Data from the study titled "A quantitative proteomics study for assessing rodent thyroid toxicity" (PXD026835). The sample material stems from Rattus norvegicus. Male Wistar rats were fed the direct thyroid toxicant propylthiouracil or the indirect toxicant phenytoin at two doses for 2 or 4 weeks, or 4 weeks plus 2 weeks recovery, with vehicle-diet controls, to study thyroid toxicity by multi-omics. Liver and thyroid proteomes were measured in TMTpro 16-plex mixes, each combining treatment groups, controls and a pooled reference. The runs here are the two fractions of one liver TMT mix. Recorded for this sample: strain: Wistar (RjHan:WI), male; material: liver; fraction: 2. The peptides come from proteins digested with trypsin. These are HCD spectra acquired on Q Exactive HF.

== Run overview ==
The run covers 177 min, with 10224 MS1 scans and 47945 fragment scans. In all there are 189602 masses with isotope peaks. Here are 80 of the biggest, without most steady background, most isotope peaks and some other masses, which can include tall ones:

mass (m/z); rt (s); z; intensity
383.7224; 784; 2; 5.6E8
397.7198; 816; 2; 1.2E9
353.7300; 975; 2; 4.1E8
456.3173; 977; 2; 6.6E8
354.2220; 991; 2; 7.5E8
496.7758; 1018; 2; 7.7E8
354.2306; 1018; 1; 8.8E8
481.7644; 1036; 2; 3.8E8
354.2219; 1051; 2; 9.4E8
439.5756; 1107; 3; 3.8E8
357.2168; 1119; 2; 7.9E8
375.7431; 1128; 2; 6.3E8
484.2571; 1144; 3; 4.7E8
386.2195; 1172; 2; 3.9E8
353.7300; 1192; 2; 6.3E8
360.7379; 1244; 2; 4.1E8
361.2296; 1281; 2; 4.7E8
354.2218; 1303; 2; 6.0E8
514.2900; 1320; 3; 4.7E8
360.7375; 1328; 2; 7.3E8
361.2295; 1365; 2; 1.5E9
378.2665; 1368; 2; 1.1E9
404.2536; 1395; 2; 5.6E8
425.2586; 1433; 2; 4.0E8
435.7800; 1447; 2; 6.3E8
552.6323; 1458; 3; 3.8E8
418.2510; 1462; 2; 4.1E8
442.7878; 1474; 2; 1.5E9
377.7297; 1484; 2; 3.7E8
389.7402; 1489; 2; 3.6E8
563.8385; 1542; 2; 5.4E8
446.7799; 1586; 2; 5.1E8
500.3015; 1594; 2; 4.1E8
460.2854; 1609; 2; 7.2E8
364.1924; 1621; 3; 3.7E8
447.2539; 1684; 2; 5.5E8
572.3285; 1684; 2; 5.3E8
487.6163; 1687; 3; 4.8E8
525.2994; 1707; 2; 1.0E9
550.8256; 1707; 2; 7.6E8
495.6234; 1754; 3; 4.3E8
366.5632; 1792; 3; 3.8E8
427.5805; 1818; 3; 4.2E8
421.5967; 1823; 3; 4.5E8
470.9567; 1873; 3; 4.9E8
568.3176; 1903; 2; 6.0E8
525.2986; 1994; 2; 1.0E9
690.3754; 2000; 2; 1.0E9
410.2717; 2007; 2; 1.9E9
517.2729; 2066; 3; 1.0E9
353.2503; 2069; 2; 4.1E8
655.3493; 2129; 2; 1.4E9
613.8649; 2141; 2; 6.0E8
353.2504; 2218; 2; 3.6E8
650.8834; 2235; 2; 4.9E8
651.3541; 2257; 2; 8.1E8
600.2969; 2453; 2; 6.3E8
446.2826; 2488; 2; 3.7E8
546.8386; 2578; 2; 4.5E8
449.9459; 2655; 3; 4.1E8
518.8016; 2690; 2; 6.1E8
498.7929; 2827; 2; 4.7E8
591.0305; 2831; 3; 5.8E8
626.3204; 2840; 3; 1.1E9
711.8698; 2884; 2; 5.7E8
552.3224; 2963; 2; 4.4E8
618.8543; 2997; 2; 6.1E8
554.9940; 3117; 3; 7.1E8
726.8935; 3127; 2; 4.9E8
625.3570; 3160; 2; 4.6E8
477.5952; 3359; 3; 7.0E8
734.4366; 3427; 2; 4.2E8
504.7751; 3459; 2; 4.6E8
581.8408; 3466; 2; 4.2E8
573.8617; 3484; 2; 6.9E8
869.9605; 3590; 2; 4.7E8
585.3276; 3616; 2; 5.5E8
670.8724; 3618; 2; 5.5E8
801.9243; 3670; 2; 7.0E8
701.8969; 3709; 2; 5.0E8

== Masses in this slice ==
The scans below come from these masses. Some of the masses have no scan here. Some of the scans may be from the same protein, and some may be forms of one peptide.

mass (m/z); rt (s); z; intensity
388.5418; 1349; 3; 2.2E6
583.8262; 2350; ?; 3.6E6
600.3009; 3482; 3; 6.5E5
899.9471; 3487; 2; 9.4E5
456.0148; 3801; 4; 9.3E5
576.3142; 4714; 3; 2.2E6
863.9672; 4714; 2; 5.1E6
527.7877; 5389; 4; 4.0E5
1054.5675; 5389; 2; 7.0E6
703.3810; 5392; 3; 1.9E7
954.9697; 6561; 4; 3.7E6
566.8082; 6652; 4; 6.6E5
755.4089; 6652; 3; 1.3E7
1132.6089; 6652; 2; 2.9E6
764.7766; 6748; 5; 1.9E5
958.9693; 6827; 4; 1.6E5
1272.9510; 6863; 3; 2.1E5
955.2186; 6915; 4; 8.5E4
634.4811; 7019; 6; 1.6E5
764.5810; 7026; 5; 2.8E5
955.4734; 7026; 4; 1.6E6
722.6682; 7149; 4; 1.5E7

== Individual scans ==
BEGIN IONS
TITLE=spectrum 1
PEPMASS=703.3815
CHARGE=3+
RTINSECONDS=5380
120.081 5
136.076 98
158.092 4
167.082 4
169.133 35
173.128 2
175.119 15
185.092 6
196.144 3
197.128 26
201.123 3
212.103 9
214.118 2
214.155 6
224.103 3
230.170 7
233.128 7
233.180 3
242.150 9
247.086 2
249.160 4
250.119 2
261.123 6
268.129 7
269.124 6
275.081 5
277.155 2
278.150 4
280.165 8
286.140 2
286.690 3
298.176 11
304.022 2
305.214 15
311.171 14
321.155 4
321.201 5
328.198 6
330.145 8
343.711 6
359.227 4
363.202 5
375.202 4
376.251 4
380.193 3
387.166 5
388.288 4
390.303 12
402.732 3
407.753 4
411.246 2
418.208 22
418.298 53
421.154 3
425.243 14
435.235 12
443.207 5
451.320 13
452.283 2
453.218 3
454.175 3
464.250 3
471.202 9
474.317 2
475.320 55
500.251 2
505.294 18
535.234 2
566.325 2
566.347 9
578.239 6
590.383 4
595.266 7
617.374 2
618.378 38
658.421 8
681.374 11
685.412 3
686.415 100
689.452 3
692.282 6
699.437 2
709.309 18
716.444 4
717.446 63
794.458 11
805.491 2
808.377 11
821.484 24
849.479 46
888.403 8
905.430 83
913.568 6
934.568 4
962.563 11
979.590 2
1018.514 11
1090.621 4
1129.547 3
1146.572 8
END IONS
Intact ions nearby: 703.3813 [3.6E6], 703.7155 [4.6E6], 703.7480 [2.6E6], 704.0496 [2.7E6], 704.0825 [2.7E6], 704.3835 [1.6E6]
What it could be:
1. [TMTpro]-LGPNYLQIPVNC[Carbamidomethyl]PYR (confidence 0.99)
Source protein: Catalase (Cat, P04762)
Fragment annotation: 136.076 [Y immonium] | 158.092 [y1-17] | 169.133 [internal PV-28] | 175.119 [y1] | 197.128 [internal PV] | 212.103 [internal PN] | 214.118 [internal VN] | 214.155 [internal LQ-28] | 233.128 [internal PY-28] | 242.150 [internal LQ] | 247.086 [internal NC[Carbamidomethyl]-28] | 249.160 [internal YL-28] | 261.123 [internal PY] | 269.124 [internal GPN] | 275.081 [internal NC[Carbamidomethyl]] | 277.155 [internal YL] | 305.214 [intact tag] | 311.171 [internal PVN] | 321.155 [y2-17] | 390.303 [a1] | 418.208 [y3-17] | 418.298 [b1] | 421.154 [internal C[Carbamidomethyl]PY] | 435.235 [y3] | 453.218 [y7^2+] | 471.202 [internal PVNC[Carbamidomethyl]] | 475.320 [b2] | 578.239 [y4-17] | 595.266 [y4] | 658.421 [a4] | 686.415 [b4] | 692.282 [y5-17] | 709.309 [y5] | 808.377 [y6] | 821.484 [a5] | 849.479 [b5] | 888.403 [y7-17] | 905.430 [y7] | 934.568 [a6] | 962.563 [b6] | 1018.514 [y8] | 1090.621 [b7] | 1129.547 [y9-17] | 1146.572 [y9]
Probable co-eluting peptide: [TMTpro]-AEIVPVTTTVLDDK[TMTpro]/3 at m/z 703.75, with 451.320 [y1] | 505.294 [b2] | 566.347 [y2] | 618.378 [b3] | 681.374 [y3] | 717.446 [b4] | 794.458 [y4] | 913.568 [b6]

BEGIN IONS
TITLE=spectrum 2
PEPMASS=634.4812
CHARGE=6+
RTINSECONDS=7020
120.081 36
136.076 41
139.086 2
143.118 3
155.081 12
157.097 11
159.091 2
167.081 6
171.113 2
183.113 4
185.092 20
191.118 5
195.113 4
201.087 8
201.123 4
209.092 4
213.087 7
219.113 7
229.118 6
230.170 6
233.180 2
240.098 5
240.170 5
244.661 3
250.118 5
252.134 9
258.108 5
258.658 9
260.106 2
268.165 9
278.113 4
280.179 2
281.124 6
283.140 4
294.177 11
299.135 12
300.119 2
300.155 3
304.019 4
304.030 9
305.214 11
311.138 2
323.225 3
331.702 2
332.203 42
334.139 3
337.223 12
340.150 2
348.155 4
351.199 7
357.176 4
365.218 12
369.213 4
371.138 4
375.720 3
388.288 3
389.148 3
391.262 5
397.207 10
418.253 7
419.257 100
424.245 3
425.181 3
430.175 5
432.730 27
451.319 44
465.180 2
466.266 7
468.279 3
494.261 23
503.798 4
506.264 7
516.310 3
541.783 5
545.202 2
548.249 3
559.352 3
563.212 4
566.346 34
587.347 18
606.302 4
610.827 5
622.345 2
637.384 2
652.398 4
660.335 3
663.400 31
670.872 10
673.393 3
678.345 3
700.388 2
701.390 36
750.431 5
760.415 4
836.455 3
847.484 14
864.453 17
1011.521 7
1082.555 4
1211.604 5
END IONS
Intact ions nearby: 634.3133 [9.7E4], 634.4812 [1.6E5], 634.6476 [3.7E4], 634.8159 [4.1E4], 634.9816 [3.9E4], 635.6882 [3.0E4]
What it could be:
1. [TMTpro]-NPANYFAEVEQMAFDPSNMPPGIEPSPDK[TMTpro] selected as M+1 (confidence 0.98)
Source protein: Catalase (Cat, P04762)
Fragment annotation: 120.081 [F immonium] | 136.076 [Y immonium] | 143.118 [internal GI-28] | 155.081 [internal PG] | 157.097 [internal PS-28] | 167.081 [internal PS-18] | 171.113 [internal GI] | 185.092 [internal PS] | 191.118 [internal FA-28] | 195.113 [internal PP] | 201.087 [internal AE] | 201.123 [internal EV-28] | 213.087 [internal DP] | 219.113 [internal FA] | 229.118 [internal EV] | 240.098 [internal EQ-18] | 250.118 [internal NY-28] | 252.134 [internal PPG] | 258.108 [internal EQ] | 260.106 [internal QM] | 268.165 [internal PGI] | 278.113 [internal NY] | 281.124 [internal PSN-18] | 283.140 [internal PAN] | 299.135 [internal PSN] | 300.119 [internal DPS] | 300.155 [internal AEV] | 305.214 [intact tag] | 311.138 [internal YF] | 332.203 [y3^2+] | 334.139 [internal AFD] | 348.155 [internal FAE] | 357.176 [internal VEQ] | 365.218 [internal PPGI] | 371.138 [internal EQM-18] | 375.720 [y4^2+] | 389.148 [internal EQM] | 391.262 [a1] | 397.207 [internal PGIE] | 419.257 [b1] | 424.245 [y5^2+] | 425.181 [internal NYF] | 430.175 [internal PSNM] | 451.319 [y1] | 465.180 [internal MAFD] | 494.261 [internal PPGIE] | 516.310 [b2] | 559.352 [a3] | 566.346 [y2] | 587.347 [b3] | 622.345 [y9^2+] | 663.400 [y3] | 670.872 [y10^2+] | 673.393 [a4] | 701.390 [b4] | 750.431 [y4] | 836.455 [a5] | 847.484 [y5] | 864.453 [b5] | 1011.521 [b6] | 1082.555 [b7] | 1211.604 [b8]

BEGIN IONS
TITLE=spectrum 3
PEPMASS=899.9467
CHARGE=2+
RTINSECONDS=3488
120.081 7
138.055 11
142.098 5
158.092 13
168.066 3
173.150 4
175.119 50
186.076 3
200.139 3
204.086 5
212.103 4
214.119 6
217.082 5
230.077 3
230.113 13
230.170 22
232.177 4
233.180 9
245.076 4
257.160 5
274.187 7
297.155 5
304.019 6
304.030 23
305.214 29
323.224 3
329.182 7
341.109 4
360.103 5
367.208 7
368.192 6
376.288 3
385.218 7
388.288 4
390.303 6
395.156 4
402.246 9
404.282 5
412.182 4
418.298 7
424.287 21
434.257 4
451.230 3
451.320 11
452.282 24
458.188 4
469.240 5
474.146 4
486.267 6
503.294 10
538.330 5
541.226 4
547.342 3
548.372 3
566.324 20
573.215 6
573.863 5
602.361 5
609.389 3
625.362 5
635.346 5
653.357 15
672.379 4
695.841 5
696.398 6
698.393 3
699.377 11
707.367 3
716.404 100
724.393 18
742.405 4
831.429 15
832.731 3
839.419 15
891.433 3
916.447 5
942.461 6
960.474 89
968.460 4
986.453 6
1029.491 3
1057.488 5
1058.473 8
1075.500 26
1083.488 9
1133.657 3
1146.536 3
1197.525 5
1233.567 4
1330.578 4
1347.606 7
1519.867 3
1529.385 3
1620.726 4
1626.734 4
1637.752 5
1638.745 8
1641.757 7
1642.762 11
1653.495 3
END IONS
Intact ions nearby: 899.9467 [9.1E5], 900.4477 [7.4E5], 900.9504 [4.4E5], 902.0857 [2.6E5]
What it could be:
1. [TMTpro]-FNSAN[Deamidated]EDNVTQVR (confidence 0.99)
Source protein: Catalase (Cat, P04762)
Fragment annotation: 120.081 [F immonium] | 158.092 [y1-17] | 175.119 [y1] | 212.103 [internal TQ-18] | 214.119 [internal NV] | 217.082 [internal N[Deamidated]E-28] | 230.077 [internal DN] | 230.113 [internal TQ] | 245.076 [internal N[Deamidated]E] | 257.160 [y2-17] | 274.187 [y2] | 305.214 [intact tag] | 329.182 [internal VTQ] | 360.103 [internal N[Deamidated]ED] | 385.218 [y3-17] | 402.246 [y3] | 424.287 [a1] | 452.282 [b1] | 458.188 [internal EDNV] | 474.146 [internal N[Deamidated]EDN] | 486.267 [y4-17] | 503.294 [y4] | 538.330 [a2] | 566.324 [b2] | 602.361 [y5] | 625.362 [a3] | 635.346 [b3-18] | 653.357 [b3] | 696.398 [a4] | 698.393 [y6-18] | 699.377 [y6-17] | 707.367 [b4-17] | 716.404 [y6] | 724.393 [b4] | 831.429 [y7] | 839.419 [b5] | 891.433 [precursor-17^2+] | 942.461 [y8-18] | 960.474 [y8] | 968.460 [b6] | 1057.488 [y9-18] | 1058.473 [y9-17] | 1075.500 [y9] | 1083.488 [b7] | 1146.536 [y10] | 1197.525 [b8] | 1233.567 [y11] | 1330.578 [y12-17] | 1347.606 [y12]

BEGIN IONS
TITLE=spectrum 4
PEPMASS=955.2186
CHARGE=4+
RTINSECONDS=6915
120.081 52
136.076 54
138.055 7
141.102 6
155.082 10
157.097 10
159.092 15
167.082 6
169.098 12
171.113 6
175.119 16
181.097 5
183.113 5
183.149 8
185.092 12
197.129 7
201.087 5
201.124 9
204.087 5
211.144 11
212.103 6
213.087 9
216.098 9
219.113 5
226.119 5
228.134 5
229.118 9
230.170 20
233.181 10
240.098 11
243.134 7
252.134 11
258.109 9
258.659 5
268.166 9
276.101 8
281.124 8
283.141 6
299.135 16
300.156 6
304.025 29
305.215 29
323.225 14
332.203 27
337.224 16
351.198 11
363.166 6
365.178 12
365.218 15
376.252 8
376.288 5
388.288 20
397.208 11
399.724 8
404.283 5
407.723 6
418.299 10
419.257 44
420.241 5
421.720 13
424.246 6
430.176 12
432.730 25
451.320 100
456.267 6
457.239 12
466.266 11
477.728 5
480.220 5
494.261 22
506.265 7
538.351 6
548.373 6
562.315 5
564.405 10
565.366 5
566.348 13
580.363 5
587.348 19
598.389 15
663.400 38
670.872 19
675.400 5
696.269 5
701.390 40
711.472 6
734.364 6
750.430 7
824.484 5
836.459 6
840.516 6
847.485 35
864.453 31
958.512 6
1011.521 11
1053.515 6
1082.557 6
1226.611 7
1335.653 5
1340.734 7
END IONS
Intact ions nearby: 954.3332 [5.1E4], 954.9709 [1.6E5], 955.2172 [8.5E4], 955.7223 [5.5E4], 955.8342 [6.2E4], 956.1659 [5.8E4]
What it could be:
1. [TMTpro]-NPANYFAEVEQMAFDPSNM[Oxidation]PPGIEPSPDK[TMTpro] selected as M+1 (confidence 0.50)
2. [TMTpro]-NPANYFAEVEQM[Oxidation]AFDPSNMPPGIEPSPDK[TMTpro] selected as M+1 (confidence 0.35)
Localization is not certain.
Source protein: Catalase (Cat, P04762)
Fragment annotation (first sequence): 120.081 [F immonium] | 136.076 [Y immonium] | 141.102 [internal PA-28] | 155.082 [internal PG] | 157.097 [internal PS-28] | 167.082 [internal PS-18] | 169.098 [internal PA] | 171.113 [internal GI] | 185.092 [internal PS] | 201.087 [internal AE] | 201.124 [internal EV-28] | 213.087 [internal DP] | 219.113 [internal FA] | 229.118 [internal EV] | 240.098 [internal EQ-18] | 243.134 [internal IE] | 252.134 [internal PPG] | 258.109 [internal EQ] | 268.166 [internal PGI] | 281.124 [internal PSN-18] | 283.141 [internal PAN] | 299.135 [internal PSN] | 300.156 [internal AEV] | 305.215 [intact tag] | 332.203 [y3^2+] | 365.218 [internal PPGI] | 397.208 [internal PGIE] | 419.257 [b1] | 424.246 [y5^2+] | 451.320 [y1] | 494.261 [internal PPGIE] | 566.348 [y2] | 587.348 [b3] | 663.400 [y3] | 670.872 [y10^2+] | 701.390 [b4] | 750.430 [y4] | 836.459 [a5] | 847.485 [y5] | 864.453 [b5] | 958.512 [y6-18] | 1011.521 [b6] | 1082.557 [b7] | 1340.734 [y10]

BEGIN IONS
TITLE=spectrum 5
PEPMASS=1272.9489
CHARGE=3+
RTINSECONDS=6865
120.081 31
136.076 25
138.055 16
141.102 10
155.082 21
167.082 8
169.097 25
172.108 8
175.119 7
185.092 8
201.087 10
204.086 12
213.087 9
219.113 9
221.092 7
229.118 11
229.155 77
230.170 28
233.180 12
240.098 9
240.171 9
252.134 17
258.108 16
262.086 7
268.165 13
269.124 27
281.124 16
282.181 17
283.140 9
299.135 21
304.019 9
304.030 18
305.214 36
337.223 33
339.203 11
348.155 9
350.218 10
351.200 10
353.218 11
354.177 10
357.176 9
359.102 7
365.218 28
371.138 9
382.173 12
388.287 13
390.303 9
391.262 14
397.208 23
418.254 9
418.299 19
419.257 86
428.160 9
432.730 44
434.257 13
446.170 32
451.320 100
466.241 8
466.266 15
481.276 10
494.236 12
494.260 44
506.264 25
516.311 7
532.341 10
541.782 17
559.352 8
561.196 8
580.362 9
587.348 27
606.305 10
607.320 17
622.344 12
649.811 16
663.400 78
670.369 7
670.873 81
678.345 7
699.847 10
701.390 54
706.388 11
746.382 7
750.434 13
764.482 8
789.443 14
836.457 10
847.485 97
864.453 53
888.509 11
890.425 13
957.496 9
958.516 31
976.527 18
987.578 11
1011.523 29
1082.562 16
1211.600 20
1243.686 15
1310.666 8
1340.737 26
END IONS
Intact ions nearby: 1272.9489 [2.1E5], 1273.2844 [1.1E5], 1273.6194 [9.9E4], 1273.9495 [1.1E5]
What it could be:
1. [TMTpro]-NPANYFAEVEQM[Oxidation]AFDPSNMPPGIEPSPDK[TMTpro] (confidence 0.60)
2. [TMTpro]-NPANYFAEVEQMAFDPSNM[Oxidation]PPGIEPSPDK[TMTpro] (confidence 0.35)
Localization is not certain.
Source protein: Catalase (Cat, P04762)
Fragment annotation (first sequence): 120.081 [F immonium] | 136.076 [Y immonium] | 141.102 [internal PA-28] | 155.082 [internal PG] | 167.082 [internal PS-18] | 169.097 [internal PA] | 185.092 [internal PS] | 201.087 [internal AE] | 213.087 [internal DP] | 219.113 [internal FA] | 229.118 [internal EV] | 240.098 [internal EQ-18] | 252.134 [internal PPG] | 258.108 [internal EQ] | 268.165 [internal PGI] | 281.124 [internal PSN-18] | 283.140 [internal PAN] | 299.135 [internal PSN] | 305.214 [intact tag] | 348.155 [internal FAE] | 357.176 [internal VEQ] | 365.218 [internal PPGI] | 391.262 [a1] | 397.208 [internal PGIE] | 419.257 [b1] | 451.320 [y1] | 494.260 [internal PPGIE] | 516.311 [b2] | 559.352 [a3] | 587.348 [b3] | 622.344 [y9^2+] | 663.400 [y3] | 670.873 [y10^2+] | 701.390 [b4] | 750.434 [y4] | 836.457 [a5] | 847.485 [y5] | 864.453 [b5] | 958.516 [y6-18] | 976.527 [y6] | 1011.523 [b6] | 1082.562 [b7] | 1211.600 [b8] | 1243.686 [y9] | 1310.666 [b9] | 1340.737 [y10]

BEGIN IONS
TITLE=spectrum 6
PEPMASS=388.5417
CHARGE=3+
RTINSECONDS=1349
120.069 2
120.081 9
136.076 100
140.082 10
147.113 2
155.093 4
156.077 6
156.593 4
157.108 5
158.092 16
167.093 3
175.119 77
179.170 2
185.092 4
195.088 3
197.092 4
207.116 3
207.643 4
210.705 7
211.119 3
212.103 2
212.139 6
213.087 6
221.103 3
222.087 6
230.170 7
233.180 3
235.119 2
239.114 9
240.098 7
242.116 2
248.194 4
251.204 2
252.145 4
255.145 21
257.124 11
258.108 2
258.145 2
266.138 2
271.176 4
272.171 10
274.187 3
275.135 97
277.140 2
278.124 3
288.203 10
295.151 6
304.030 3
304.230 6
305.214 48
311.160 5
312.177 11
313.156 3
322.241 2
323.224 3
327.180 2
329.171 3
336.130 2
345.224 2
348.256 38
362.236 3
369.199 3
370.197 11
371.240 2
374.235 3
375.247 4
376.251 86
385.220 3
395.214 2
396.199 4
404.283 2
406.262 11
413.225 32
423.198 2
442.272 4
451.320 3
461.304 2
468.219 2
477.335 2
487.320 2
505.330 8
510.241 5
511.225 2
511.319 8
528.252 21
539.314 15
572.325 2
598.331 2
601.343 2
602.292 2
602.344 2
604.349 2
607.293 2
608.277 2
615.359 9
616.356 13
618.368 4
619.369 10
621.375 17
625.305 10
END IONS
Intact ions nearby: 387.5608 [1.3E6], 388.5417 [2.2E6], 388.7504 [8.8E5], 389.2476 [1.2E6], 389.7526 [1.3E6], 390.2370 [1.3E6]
What it could be:
1. [TMTpro]-AYPDTHR (confidence 0.99)
Source protein: Catalase (Cat, P04762)
Fragment annotation: 136.076 [Y immonium] | 156.593 [y2^2+] | 157.108 [y1-18] | 158.092 [y1-17] | 175.119 [y1] | 185.092 [internal PD-28] | 207.116 [y3^2+] | 211.119 [internal TH-28] | 213.087 [internal PD] | 221.103 [internal TH-18] | 239.114 [internal TH] | 295.151 [y2-17] | 305.214 [intact tag] | 312.177 [y2] | 313.156 [y5^2+] | 348.256 [a1] | 376.251 [b1] | 395.214 [y3-18] | 396.199 [y3-17] | 413.225 [y3] | 510.241 [y4-18] | 511.225 [y4-17] | 511.319 [a2] | 528.252 [y4] | 539.314 [b2] | 607.293 [y5-18] | 608.277 [y5-17] | 625.305 [y5]

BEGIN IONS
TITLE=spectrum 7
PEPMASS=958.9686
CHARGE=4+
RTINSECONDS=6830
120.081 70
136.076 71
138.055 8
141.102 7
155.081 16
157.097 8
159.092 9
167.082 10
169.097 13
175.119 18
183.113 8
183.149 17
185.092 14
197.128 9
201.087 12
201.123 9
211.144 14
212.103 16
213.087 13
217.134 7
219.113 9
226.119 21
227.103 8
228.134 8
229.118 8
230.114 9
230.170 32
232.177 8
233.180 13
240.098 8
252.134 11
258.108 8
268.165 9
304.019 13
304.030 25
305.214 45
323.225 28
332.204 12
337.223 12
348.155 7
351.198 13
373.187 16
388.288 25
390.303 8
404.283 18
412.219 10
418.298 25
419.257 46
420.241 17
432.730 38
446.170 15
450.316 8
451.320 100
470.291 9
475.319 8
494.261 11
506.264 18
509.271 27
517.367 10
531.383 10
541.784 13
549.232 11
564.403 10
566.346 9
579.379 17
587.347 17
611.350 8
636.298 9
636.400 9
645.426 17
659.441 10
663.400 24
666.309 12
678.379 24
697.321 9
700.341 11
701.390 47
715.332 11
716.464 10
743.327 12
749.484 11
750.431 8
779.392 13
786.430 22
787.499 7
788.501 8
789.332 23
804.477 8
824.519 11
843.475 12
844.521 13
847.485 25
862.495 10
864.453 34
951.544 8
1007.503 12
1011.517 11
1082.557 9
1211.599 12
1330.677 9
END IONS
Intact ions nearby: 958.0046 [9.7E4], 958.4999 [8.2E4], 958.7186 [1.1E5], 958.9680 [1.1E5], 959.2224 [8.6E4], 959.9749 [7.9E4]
What it could be:
1. [TMTpro]-NPANYFAEVEQM[Oxidation]AFDPSNM[Oxidation]PPGIEPSPDK[TMTpro] (confidence 0.90)
Source protein: Catalase (Cat, P04762)
Fragment annotation: 120.081 [F immonium] | 136.076 [Y immonium] | 252.134 [internal PPG] | 268.165 [internal PGI] | 305.214 [intact tag] | 332.204 [y3^2+] | 348.155 [internal FAE] | 419.257 [b1] | 446.170 [internal PSNM[Oxidation]] | 451.320 [y1] | 494.261 [internal PPGIE] | 566.346 [y2] | 587.347 [b3] | 663.400 [y3] | 701.390 [b4] | 750.431 [y4] | 847.485 [y5] | 864.453 [b5] | 1011.517 [b6] | 1082.557 [b7] | 1211.599 [b8]

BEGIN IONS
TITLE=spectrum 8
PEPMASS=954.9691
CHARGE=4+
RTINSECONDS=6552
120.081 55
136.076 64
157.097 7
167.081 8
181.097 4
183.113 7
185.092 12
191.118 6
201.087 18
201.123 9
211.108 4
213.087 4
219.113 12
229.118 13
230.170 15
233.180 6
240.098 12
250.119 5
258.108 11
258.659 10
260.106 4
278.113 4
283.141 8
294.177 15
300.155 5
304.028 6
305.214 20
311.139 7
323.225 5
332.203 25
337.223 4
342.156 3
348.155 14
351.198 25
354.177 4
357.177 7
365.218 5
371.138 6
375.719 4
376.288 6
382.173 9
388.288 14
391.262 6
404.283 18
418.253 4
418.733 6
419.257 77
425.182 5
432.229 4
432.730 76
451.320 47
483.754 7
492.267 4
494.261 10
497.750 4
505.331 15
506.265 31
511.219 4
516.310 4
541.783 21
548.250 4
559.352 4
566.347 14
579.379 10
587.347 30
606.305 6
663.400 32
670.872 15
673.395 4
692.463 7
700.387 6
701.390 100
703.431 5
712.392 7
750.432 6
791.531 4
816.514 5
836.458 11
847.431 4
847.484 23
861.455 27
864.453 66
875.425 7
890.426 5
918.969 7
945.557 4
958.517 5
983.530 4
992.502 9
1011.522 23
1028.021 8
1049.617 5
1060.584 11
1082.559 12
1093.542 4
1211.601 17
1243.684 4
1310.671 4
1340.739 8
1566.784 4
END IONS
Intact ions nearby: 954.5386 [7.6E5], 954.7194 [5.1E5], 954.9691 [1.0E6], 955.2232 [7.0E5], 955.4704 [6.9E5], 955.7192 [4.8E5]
Compared with scan 7, this peptide measures about 16.00 Da lighter. Shared peaks include scan 7's b7, b8, y1, y2, y3, y3^2+, y4 and y5.
What it could be:
1. [TMTpro]-NPANYFAEVEQMAFDPSNM[Oxidation]PPGIEPSPDK[TMTpro] (confidence 0.55)
2. [TMTpro]-NPANYFAEVEQM[Oxidation]AFDPSNMPPGIEPSPDK[TMTpro] (confidence 0.45)
Localization is not certain.
Source protein: Catalase (Cat, P04762)
Fragment annotation (first sequence): 120.081 [F immonium] | 136.076 [Y immonium] | 157.097 [internal PS-28] | 167.081 [internal PS-18] | 185.092 [internal PS] | 191.118 [internal FA-28] | 201.087 [internal AE] | 201.123 [internal EV-28] | 211.108 [internal EV-18] | 213.087 [internal DP] | 219.113 [internal FA] | 229.118 [internal EV] | 240.098 [internal EQ-18] | 250.119 [internal NY-28] | 258.108 [internal EQ] | 260.106 [internal QM] | 278.113 [internal NY] | 283.141 [internal PAN] | 300.155 [internal AEV] | 305.214 [intact tag] | 311.139 [internal YF] | 332.203 [y3^2+] | 348.155 [internal FAE] | 357.177 [internal VEQ] | 365.218 [internal PPGI] | 375.719 [y4^2+] | 382.173 [internal YFA] | 391.262 [a1] | 419.257 [b1] | 425.182 [internal NYF] | 451.320 [y1] | 494.261 [internal PPGIE] | 511.219 [internal YFAE] | 516.310 [b2] | 559.352 [a3] | 566.347 [y2] | 587.347 [b3] | 663.400 [y3] | 670.872 [y10^2+] | 673.395 [a4] | 701.390 [b4] | 750.432 [y4] | 836.458 [a5] | 847.431 [b5-17] | 847.484 [y5] | 864.453 [b5] | 958.517 [y6-18] | 983.530 [a6] | 1011.522 [b6] | 1082.559 [b7] | 1211.601 [b8] | 1243.684 [y9] | 1310.671 [b9] | 1340.739 [y10]

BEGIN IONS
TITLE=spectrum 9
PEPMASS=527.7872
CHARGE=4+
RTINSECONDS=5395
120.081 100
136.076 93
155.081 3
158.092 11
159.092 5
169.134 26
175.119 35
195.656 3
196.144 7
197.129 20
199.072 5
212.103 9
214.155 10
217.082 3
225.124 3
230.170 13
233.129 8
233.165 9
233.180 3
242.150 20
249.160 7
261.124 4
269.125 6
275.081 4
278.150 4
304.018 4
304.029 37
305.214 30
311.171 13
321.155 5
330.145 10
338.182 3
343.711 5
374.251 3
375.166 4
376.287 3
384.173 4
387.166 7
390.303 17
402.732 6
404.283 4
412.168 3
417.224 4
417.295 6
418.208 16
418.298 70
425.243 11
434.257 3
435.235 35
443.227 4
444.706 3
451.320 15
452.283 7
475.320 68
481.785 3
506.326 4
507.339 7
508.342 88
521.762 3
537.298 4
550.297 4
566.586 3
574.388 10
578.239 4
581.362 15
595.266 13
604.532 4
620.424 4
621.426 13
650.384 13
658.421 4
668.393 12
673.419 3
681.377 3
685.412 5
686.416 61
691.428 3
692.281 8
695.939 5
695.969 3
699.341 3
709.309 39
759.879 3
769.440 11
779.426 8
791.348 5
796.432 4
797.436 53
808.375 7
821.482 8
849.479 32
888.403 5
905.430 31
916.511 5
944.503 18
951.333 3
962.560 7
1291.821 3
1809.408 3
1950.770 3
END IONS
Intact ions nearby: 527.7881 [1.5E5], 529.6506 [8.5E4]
Same neutral mass as scan 1, in a different charge state and at about the same time. The peaks in common include that scan's b5, b6, y1, y3, y4, y5, y6 and y7.
What it could be:
1. [TMTpro]-LGPNYLQIPVNC[Carbamidomethyl]PYR (confidence 0.99)
Source protein: Catalase (Cat, P04762)
Fragment annotation: 136.076 [Y immonium] | 155.081 [internal GP] | 158.092 [y1-17] | 169.134 [internal PV-28] | 175.119 [y1] | 197.129 [internal PV] | 212.103 [internal PN] | 214.155 [internal LQ-28] | 233.129 [internal PY-28] | 242.150 [internal LQ] | 261.124 [internal PY] | 269.125 [internal GPN] | 275.081 [internal NC[Carbamidomethyl]] | 305.214 [intact tag] | 311.171 [internal PVN] | 321.155 [y2-17] | 338.182 [y2] | 375.166 [internal PNY] | 390.303 [a1] | 417.224 [y3-18] | 418.208 [y3-17] | 418.298 [b1] | 435.235 [y3] | 444.706 [y7-17^2+] | 452.283 [internal LQIP] | 475.320 [b2] | 578.239 [y4-17] | 595.266 [y4] | 658.421 [a4] | 686.416 [b4] | 692.281 [y5-17] | 709.309 [y5] | 791.348 [y6-17] | 808.375 [y6] | 821.482 [a5] | 849.479 [b5] | 888.403 [y7-17] | 905.430 [y7] | 962.560 [b6]

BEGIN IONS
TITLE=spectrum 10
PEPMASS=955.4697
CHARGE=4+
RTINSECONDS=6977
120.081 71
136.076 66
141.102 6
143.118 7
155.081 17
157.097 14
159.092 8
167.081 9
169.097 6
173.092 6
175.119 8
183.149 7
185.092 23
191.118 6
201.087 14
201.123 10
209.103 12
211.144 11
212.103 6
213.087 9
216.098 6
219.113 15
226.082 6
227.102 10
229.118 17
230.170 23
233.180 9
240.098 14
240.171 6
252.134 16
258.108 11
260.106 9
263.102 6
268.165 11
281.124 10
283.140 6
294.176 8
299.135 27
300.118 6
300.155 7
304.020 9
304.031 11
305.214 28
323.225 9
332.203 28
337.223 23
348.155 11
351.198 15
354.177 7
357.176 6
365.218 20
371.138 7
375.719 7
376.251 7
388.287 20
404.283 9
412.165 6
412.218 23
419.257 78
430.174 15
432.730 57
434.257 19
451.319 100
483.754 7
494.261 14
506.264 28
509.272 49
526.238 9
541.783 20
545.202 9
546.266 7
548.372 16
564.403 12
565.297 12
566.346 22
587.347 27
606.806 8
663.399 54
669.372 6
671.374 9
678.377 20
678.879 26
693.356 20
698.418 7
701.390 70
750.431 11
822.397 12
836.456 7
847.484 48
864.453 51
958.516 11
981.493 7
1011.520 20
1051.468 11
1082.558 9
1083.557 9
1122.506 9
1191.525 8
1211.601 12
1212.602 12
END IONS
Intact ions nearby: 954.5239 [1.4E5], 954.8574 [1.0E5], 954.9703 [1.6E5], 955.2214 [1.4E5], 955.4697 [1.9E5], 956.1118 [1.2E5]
What it could be:
1. [TMTpro]-NPANYFAEVEQMAFDPSNM[Oxidation]PPGIEPSPDK[TMTpro] selected as M+2 (confidence 0.50)
2. [TMTpro]-NPANYFAEVEQM[Oxidation]AFDPSNMPPGIEPSPDK[TMTpro] selected as M+2 (confidence 0.35)
3. something else (confidence 0.15)
Localization is not certain.
Source protein: Catalase (Cat, P04762)
Fragment annotation (first sequence): 120.081 [F immonium] | 136.076 [Y immonium] | 141.102 [internal PA-28] | 155.081 [internal PG] | 157.097 [internal PS-28] | 167.081 [internal PS-18] | 169.097 [internal PA] | 173.092 [internal AE-28] | 185.092 [internal PS] | 191.118 [internal FA-28] | 201.087 [internal AE] | 201.123 [internal EV-28] | 213.087 [internal DP] | 219.113 [internal FA] | 227.102 [internal EP] | 229.118 [internal EV] | 240.098 [internal EQ-18] | 252.134 [internal PPG] | 258.108 [internal EQ] | 260.106 [internal QM] | 263.102 [internal FD] | 268.165 [internal PGI] | 281.124 [internal PSN-18] | 283.140 [internal PAN] | 299.135 [internal PSN] | 300.118 [internal DPS] | 300.155 [internal AEV] | 305.214 [intact tag] | 332.203 [y3^2+] | 348.155 [internal FAE] | 357.176 [internal VEQ] | 365.218 [internal PPGI] | 375.719 [y4^2+] | 419.257 [b1] | 451.319 [y1] | 494.261 [internal PPGIE] | 566.346 [y2] | 587.347 [b3] | 663.399 [y3] | 701.390 [b4] | 750.431 [y4] | 836.456 [a5] | 847.484 [y5] | 864.453 [b5] | 958.516 [y6-18] | 1011.520 [b6] | 1082.558 [b7] | 1083.557 [b7 13C] | 1211.601 [b8] | 1212.602 [b8 13C]

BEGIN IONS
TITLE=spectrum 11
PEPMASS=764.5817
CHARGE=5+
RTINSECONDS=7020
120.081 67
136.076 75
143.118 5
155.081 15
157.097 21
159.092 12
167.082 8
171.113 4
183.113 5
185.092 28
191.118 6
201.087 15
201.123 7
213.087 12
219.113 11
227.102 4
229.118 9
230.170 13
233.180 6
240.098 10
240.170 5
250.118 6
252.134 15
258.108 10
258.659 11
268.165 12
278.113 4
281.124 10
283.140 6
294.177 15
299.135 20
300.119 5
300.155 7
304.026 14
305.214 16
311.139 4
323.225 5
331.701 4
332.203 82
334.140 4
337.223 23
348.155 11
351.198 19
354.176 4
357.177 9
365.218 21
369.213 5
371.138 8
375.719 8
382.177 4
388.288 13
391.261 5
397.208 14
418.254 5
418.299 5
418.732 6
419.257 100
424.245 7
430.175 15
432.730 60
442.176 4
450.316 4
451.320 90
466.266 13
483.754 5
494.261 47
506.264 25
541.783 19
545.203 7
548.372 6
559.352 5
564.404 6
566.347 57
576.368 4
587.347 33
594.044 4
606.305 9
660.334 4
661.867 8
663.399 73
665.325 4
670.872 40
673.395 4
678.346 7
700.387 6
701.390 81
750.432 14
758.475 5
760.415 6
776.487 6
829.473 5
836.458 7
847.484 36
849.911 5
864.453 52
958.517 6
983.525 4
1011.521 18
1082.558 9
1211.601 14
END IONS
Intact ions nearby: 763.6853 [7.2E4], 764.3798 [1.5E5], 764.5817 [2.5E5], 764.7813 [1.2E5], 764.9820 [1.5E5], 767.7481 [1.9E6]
What it could be:
1. [TMTpro]-NPANYFAEVEQMAFDPSNM[Oxidation]PPGIEPSPDK[TMTpro] selected as M+2 (confidence 0.70)
2. [TMTpro]-NPANYFAEVEQM[Oxidation]AFDPSNMPPGIEPSPDK[TMTpro] selected as M+2 (confidence 0.10)
3. [TMTpro]-NPANYFAEVEQMAFDPSN[Deamidated]M[Oxidation]PPGIEPSPDK[TMTpro] selected as M+1 (confidence 0.05)
Source protein: Catalase (Cat, P04762)
Fragment annotation (first sequence): 120.081 [F immonium] | 136.076 [Y immonium] | 143.118 [internal GI-28] | 155.081 [internal PG] | 157.097 [internal PS-28] | 167.082 [internal PS-18] | 171.113 [internal GI] | 185.092 [internal PS] | 191.118 [internal FA-28] | 201.087 [internal AE] | 201.123 [internal EV-28] | 213.087 [internal DP] | 219.113 [internal FA] | 227.102 [internal EP] | 229.118 [internal EV] | 240.098 [internal EQ-18] | 250.118 [internal NY-28] | 252.134 [internal PPG] | 258.108 [internal EQ] | 268.165 [internal PGI] | 278.113 [internal NY] | 281.124 [internal PSN-18] | 283.140 [internal PAN] | 299.135 [internal PSN] | 300.119 [internal DPS] | 300.155 [internal AEV] | 305.214 [intact tag] | 311.139 [internal YF] | 332.203 [y3^2+] | 334.140 [internal AFD] | 348.155 [internal FAE] | 357.177 [internal VEQ] | 365.218 [internal PPGI] | 375.719 [y4^2+] | 382.177 [internal YFA] | 391.261 [a1] | 397.208 [internal PGIE] | 419.257 [b1] | 424.245 [y5^2+] | 451.320 [y1] | 494.261 [internal PPGIE] | 559.352 [a3] | 566.347 [y2] | 587.347 [b3] | 661.867 [y10-18^2+] | 663.399 [y3] | 670.872 [y10^2+] | 673.395 [a4] | 701.390 [b4] | 750.432 [y4] | 829.473 [y5-18] | 836.458 [a5] | 847.484 [y5] | 864.453 [b5] | 958.517 [y6-18] | 983.525 [a6] | 1011.521 [b6] | 1082.558 [b7] | 1211.601 [b8]

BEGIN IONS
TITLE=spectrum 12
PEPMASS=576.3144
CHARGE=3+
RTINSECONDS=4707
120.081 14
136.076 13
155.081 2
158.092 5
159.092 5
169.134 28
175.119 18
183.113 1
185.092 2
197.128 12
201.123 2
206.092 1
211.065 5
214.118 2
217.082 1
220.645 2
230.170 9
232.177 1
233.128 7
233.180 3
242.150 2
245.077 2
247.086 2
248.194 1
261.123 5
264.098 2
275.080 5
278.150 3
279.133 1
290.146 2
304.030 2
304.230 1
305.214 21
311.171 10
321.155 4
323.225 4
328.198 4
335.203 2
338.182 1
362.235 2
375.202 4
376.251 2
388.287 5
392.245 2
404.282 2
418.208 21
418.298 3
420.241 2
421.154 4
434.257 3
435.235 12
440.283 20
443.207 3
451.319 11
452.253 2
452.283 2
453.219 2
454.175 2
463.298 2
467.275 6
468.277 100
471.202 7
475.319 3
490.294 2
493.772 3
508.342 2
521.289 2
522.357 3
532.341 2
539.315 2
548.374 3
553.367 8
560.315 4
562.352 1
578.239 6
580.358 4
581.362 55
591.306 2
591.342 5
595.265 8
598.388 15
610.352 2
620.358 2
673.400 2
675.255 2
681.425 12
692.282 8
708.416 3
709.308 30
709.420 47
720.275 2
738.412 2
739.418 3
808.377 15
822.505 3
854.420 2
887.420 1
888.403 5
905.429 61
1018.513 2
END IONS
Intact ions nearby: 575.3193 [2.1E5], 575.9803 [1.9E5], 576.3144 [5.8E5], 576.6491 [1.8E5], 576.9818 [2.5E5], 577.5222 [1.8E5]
Against scan 9, this peptide measures about 381.20 Da lighter. Recurring here: scan 9's y1, y2, y3, y4, y5, y6 and y7. Shifted by that mass: that scan's b5 to 468.277 (b1 here), b6 to 581.362 (b2 here).
What it could be:
1. [TMTpro]-YLQIPVNC[Carbamidomethyl]PYR (confidence 0.99)
Source protein: Catalase (Cat, P04762)
Fragment annotation: 136.076 [Y immonium] | 158.092 [y1-17] | 169.134 [internal PV-28] | 175.119 [y1] | 197.128 [internal PV] | 214.118 [internal VN] | 233.128 [internal PY-28] | 242.150 [internal LQ] | 247.086 [internal NC[Carbamidomethyl]-28] | 261.123 [internal PY] | 275.080 [internal NC[Carbamidomethyl]] | 305.214 [intact tag] | 311.171 [internal PVN] | 321.155 [y2-17] | 338.182 [y2] | 418.208 [y3-17] | 421.154 [internal C[Carbamidomethyl]PY] | 435.235 [y3] | 440.283 [a1] | 452.283 [internal LQIP] | 453.219 [y7^2+] | 468.277 [b1] | 471.202 [internal PVNC[Carbamidomethyl]] | 553.367 [a2] | 578.239 [y4-17] | 581.362 [b2] | 595.265 [y4] | 681.425 [a3] | 692.282 [y5-17] | 709.308 [y5] | 709.420 [b3] | 808.377 [y6] | 822.505 [b4] | 888.403 [y7-17] | 905.429 [y7] | 1018.513 [y8]

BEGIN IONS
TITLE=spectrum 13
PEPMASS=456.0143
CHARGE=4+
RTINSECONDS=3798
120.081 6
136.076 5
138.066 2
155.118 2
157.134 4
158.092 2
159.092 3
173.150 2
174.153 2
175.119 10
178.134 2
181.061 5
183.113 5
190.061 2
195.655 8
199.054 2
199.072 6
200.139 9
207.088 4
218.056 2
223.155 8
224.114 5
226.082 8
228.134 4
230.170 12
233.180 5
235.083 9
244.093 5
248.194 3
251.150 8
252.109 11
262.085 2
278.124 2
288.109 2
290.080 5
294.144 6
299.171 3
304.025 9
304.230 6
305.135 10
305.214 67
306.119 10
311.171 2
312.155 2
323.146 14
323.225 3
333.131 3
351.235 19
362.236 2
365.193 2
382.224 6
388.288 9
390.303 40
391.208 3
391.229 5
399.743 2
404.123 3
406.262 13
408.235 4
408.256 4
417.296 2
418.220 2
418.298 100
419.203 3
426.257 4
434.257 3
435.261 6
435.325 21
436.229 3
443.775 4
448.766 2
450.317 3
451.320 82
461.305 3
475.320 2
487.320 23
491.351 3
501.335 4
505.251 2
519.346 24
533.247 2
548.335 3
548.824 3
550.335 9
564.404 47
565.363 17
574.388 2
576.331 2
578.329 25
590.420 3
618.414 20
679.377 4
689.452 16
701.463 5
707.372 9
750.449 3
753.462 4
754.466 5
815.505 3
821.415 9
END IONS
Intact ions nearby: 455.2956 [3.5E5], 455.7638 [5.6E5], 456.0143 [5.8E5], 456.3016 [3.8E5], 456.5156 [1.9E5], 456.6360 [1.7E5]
What it could be:
1. [TMTpro]-LC[Carbamidomethyl]ENIANHLK[TMTpro] selected as M+1 (confidence 0.99)
Source protein: Catalase (Cat, P04762)
Fragment annotation: 200.139 [internal NI-28] | 223.155 [internal HL-28] | 224.114 [internal NH-28] | 226.082 [internal EN-18] | 228.134 [internal NI] | 244.093 [internal EN] | 251.150 [internal HL] | 252.109 [internal NH] | 262.085 [internal C[Carbamidomethyl]E-28] | 290.080 [internal C[Carbamidomethyl]E] | 299.171 [internal NIA] | 305.214 [intact tag] | 323.146 [internal ANH] | 351.235 [y3^2+] | 365.193 [internal NHL] | 390.303 [a1] | 399.743 [y4-17^2+] | 404.123 [internal C[Carbamidomethyl]EN] | 408.256 [y4^2+] | 418.298 [b1] | 435.261 [y5-17^2+] | 436.229 [internal IANH] | 443.775 [y5^2+] | 451.320 [y1] | 548.824 [y7-17^2+] | 550.335 [a2] | 564.404 [y2] | 578.329 [b2] | 679.377 [a3] | 701.463 [y3] | 707.372 [b3] | 815.505 [y4] | 821.415 [b4]

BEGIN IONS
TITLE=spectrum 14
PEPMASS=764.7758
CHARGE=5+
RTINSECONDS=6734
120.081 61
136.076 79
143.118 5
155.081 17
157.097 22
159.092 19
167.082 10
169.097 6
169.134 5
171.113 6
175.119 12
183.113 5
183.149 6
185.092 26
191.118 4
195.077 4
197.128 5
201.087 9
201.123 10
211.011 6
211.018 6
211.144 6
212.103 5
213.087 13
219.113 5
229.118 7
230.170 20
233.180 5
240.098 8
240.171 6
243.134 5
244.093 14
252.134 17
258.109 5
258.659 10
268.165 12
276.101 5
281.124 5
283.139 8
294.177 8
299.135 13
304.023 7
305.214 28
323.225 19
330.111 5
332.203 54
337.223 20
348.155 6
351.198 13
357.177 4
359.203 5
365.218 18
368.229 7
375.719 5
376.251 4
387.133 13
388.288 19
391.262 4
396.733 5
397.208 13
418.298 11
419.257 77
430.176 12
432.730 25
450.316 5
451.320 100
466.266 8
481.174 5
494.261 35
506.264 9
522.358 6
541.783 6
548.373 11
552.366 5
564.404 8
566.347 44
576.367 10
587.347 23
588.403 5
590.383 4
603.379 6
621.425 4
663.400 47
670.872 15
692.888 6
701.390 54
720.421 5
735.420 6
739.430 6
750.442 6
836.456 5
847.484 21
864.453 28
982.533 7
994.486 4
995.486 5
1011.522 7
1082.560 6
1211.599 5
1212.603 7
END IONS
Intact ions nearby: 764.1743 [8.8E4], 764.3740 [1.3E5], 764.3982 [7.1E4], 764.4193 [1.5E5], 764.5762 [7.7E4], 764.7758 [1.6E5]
What it could be:
1. [TMTpro]-NPANYFAEVEQMAFDPSNM[Oxidation]PPGIEPSPDK[TMTpro] selected as M+3 (confidence 0.55)
2. [TMTpro]-NPANYFAEVEQM[Oxidation]AFDPSNMPPGIEPSPDK[TMTpro] selected as M+3 (confidence 0.35)
Localization is not certain.
Source protein: Catalase (Cat, P04762)
Fragment annotation (first sequence): 120.081 [F immonium] | 136.076 [Y immonium] | 143.118 [internal GI-28] | 155.081 [internal PG] | 157.097 [internal PS-28] | 167.082 [internal PS-18] | 169.097 [internal PA] | 171.113 [internal GI] | 185.092 [internal PS] | 191.118 [internal FA-28] | 201.087 [internal AE] | 201.123 [internal EV-28] | 213.087 [internal DP] | 219.113 [internal FA] | 229.118 [internal EV] | 240.098 [internal EQ-18] | 243.134 [internal IE] | 252.134 [internal PPG] | 258.109 [internal EQ] | 268.165 [internal PGI] | 281.124 [internal PSN-18] | 283.139 [internal PAN] | 299.135 [internal PSN] | 305.214 [intact tag] | 332.203 [y3^2+] | 348.155 [internal FAE] | 357.177 [internal VEQ] | 365.218 [internal PPGI] | 375.719 [y4^2+] | 391.262 [a1] | 397.208 [internal PGIE] | 419.257 [b1] | 451.320 [y1] | 494.261 [internal PPGIE] | 566.347 [y2] | 587.347 [b3] | 663.400 [y3] | 670.872 [y10^2+] | 701.390 [b4] | 836.456 [a5] | 847.484 [y5] | 864.453 [b5] | 994.486 [b6-17] | 995.486 [b6-17 13C] | 1011.522 [b6] | 1082.560 [b7] | 1211.599 [b8] | 1212.603 [b8 13C]

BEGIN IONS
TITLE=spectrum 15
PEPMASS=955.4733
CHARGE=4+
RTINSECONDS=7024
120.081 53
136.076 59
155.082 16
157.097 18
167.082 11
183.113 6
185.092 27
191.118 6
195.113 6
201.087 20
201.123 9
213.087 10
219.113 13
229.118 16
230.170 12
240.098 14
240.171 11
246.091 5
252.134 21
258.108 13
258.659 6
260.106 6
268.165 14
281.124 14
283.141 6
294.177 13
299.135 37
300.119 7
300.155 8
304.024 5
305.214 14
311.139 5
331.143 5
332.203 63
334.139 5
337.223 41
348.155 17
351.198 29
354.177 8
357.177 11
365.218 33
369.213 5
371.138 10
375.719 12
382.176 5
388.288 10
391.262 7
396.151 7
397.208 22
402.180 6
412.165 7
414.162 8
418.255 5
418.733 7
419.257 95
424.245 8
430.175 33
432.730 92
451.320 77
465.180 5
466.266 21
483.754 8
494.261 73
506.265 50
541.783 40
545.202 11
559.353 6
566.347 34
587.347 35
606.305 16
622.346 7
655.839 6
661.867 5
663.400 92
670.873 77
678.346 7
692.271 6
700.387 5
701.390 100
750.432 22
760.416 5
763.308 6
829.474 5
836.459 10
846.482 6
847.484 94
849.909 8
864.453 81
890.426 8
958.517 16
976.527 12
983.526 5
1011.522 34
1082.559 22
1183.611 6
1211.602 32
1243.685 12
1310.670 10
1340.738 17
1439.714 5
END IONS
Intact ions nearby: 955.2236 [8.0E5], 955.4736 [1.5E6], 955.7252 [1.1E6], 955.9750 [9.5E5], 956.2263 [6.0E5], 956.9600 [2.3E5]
What it could be:
1. [TMTpro]-NPANYFAEVEQMAFDPSNM[Oxidation]PPGIEPSPDK[TMTpro] selected as M+2 (confidence 0.65)
2. [TMTpro]-NPANYFAEVEQM[Oxidation]AFDPSNMPPGIEPSPDK[TMTpro] selected as M+2 (confidence 0.20)
3. something else (confidence 0.15)
Localization is not certain.
Source protein: Catalase (Cat, P04762)
Fragment annotation (first sequence): 120.081 [F immonium] | 136.076 [Y immonium] | 155.082 [internal PG] | 157.097 [internal PS-28] | 167.082 [internal PS-18] | 185.092 [internal PS] | 191.118 [internal FA-28] | 195.113 [internal PP] | 201.087 [internal AE] | 201.123 [internal EV-28] | 213.087 [internal DP] | 219.113 [internal FA] | 229.118 [internal EV] | 240.098 [internal EQ-18] | 252.134 [internal PPG] | 258.108 [internal EQ] | 260.106 [internal QM] | 268.165 [internal PGI] | 281.124 [internal PSN-18] | 283.141 [internal PAN] | 299.135 [internal PSN] | 300.119 [internal DPS] | 300.155 [internal AEV] | 305.214 [intact tag] | 311.139 [internal YF] | 331.143 [internal QMA] | 332.203 [y3^2+] | 334.139 [internal AFD] | 348.155 [internal FAE] | 357.177 [internal VEQ] | 365.218 [internal PPGI] | 375.719 [y4^2+] | 382.176 [internal YFA] | 391.262 [a1] | 397.208 [internal PGIE] | 414.162 [internal DPSN] | 419.257 [b1] | 424.245 [y5^2+] | 451.320 [y1] | 465.180 [internal MAFD] | 494.261 [internal PPGIE] | 559.353 [a3] | 566.347 [y2] | 587.347 [b3] | 622.346 [y9^2+] | 661.867 [y10-18^2+] | 663.400 [y3] | 670.873 [y10^2+] | 701.390 [b4] | 750.432 [y4] | 829.474 [y5-18] | 836.459 [a5] | 847.484 [y5] | 864.453 [b5] | 958.517 [y6-18] | 976.527 [y6] | 983.526 [a6] | 1011.522 [b6] | 1082.559 [b7] | 1183.611 [a8] | 1211.602 [b8] | 1243.685 [y9] | 1310.670 [b9] | 1340.738 [y10] | 1439.714 [b10]

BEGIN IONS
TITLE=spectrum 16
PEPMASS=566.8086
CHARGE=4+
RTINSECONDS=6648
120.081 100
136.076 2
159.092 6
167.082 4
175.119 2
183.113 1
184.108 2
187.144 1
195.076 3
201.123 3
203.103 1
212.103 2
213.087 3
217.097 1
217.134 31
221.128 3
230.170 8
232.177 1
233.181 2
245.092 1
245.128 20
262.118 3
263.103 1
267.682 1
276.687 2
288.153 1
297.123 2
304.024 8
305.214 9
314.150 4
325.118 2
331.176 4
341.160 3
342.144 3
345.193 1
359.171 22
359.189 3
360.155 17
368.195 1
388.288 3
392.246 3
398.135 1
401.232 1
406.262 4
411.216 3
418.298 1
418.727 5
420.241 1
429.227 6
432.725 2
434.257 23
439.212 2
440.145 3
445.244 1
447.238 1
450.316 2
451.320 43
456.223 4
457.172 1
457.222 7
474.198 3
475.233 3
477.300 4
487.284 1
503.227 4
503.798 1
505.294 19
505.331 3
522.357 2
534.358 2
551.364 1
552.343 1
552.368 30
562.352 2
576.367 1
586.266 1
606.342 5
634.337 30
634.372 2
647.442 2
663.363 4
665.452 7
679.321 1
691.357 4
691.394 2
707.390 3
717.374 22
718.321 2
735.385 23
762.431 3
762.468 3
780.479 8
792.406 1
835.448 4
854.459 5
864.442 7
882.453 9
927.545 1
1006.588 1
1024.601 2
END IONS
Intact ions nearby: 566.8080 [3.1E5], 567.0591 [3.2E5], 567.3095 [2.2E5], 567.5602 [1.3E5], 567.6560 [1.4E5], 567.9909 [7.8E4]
What it could be:
1. [TMTpro]-EAETFPFNPFDLTK[TMTpro] (confidence 0.99)
Source protein: Catalase (Cat, P04762)
Fragment annotation: 120.081 [F immonium] | 184.108 [internal NP-28] | 212.103 [internal NP] | 217.134 [internal FP-28] | 245.128 [internal FP] | 262.118 [internal FN] | 263.103 [internal FD] | 267.682 [y2-18^2+] | 276.687 [y2^2+] | 305.214 [intact tag] | 359.171 [internal PFN] | 360.155 [internal PFD] | 406.262 [a1] | 434.257 [b1] | 451.320 [y1] | 456.223 [internal PFNP] | 474.198 [internal NPFD] | 477.300 [a2] | 487.284 [b2-18] | 503.798 [y6-18^2+] | 505.294 [b2] | 534.358 [y2-18] | 552.368 [y2] | 606.342 [a3] | 634.337 [b3] | 647.442 [y3-18] | 665.452 [y3] | 707.390 [a4] | 717.374 [b4-18] | 718.321 [internal PFNPFD] | 735.385 [b4] | 762.468 [y4-18] | 780.479 [y4] | 854.459 [a5] | 864.442 [b5-18] | 882.453 [b5] | 927.545 [y5] | 1006.588 [y6-18] | 1024.601 [y6]

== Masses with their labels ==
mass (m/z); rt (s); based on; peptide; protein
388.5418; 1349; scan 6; [TMTpro]-AYPDTHR; Cat
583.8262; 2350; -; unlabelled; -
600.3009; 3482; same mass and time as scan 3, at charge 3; [TMTpro]-FNSAN[Deamidated]EDNVTQVR; Cat
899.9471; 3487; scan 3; [TMTpro]-FNSAN[Deamidated]EDNVTQVR; Cat
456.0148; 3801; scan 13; [TMTpro]-LC[Carbamidomethyl]ENIANHLK[TMTpro] selected as M+1; Cat
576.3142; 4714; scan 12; [TMTpro]-YLQIPVNC[Carbamidomethyl]PYR; Cat
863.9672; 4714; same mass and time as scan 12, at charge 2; [TMTpro]-YLQIPVNC[Carbamidomethyl]PYR; Cat
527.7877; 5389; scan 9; [TMTpro]-LGPNYLQIPVNC[Carbamidomethyl]PYR; Cat
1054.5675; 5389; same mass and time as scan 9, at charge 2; [TMTpro]-LGPNYLQIPVNC[Carbamidomethyl]PYR; Cat
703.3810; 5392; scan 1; [TMTpro]-LGPNYLQIPVNC[Carbamidomethyl]PYR; Cat
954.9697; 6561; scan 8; [TMTpro]-NPANYFAEVEQMAFDPSNM[Oxidation]PPGIEPSPDK[TMTpro] (site uncertain); Cat
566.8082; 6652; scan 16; [TMTpro]-EAETFPFNPFDLTK[TMTpro]; Cat
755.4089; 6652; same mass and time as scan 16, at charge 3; [TMTpro]-EAETFPFNPFDLTK[TMTpro]; Cat
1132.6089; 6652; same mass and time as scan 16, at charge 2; [TMTpro]-EAETFPFNPFDLTK[TMTpro]; Cat
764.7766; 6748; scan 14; [TMTpro]-NPANYFAEVEQMAFDPSNM[Oxidation]PPGIEPSPDK[TMTpro] selected as M+3 (site uncertain); Cat
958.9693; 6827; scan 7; [TMTpro]-NPANYFAEVEQM[Oxidation]AFDPSNM[Oxidation]PPGIEPSPDK[TMTpro]; Cat
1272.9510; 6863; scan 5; [TMTpro]-NPANYFAEVEQM[Oxidation]AFDPSNMPPGIEPSPDK[TMTpro] (site uncertain); Cat
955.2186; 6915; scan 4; [TMTpro]-NPANYFAEVEQMAFDPSNM[Oxidation]PPGIEPSPDK[TMTpro] selected as M+1 (site uncertain); Cat
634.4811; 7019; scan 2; [TMTpro]-NPANYFAEVEQMAFDPSNMPPGIEPSPDK[TMTpro] selected as M+1; Cat
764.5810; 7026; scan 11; [TMTpro]-NPANYFAEVEQMAFDPSNM[Oxidation]PPGIEPSPDK[TMTpro] selected as M+2 (modification uncertain); Cat
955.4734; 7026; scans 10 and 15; [TMTpro]-NPANYFAEVEQMAFDPSNM[Oxidation]PPGIEPSPDK[TMTpro] selected as M+2 (site uncertain); Cat
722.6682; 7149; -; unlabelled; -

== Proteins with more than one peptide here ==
- Scans 1, 2, 3, 4, 5, 6, 7, 8, 9, 10, 11, 12, 13, 14, 15 and 16: 7 peptides of Catalase (Cat, P04762). These scans cover residues 288-301, 321-349, 357-363, 366-380, 432-444 and 459-468 of its 527 residues.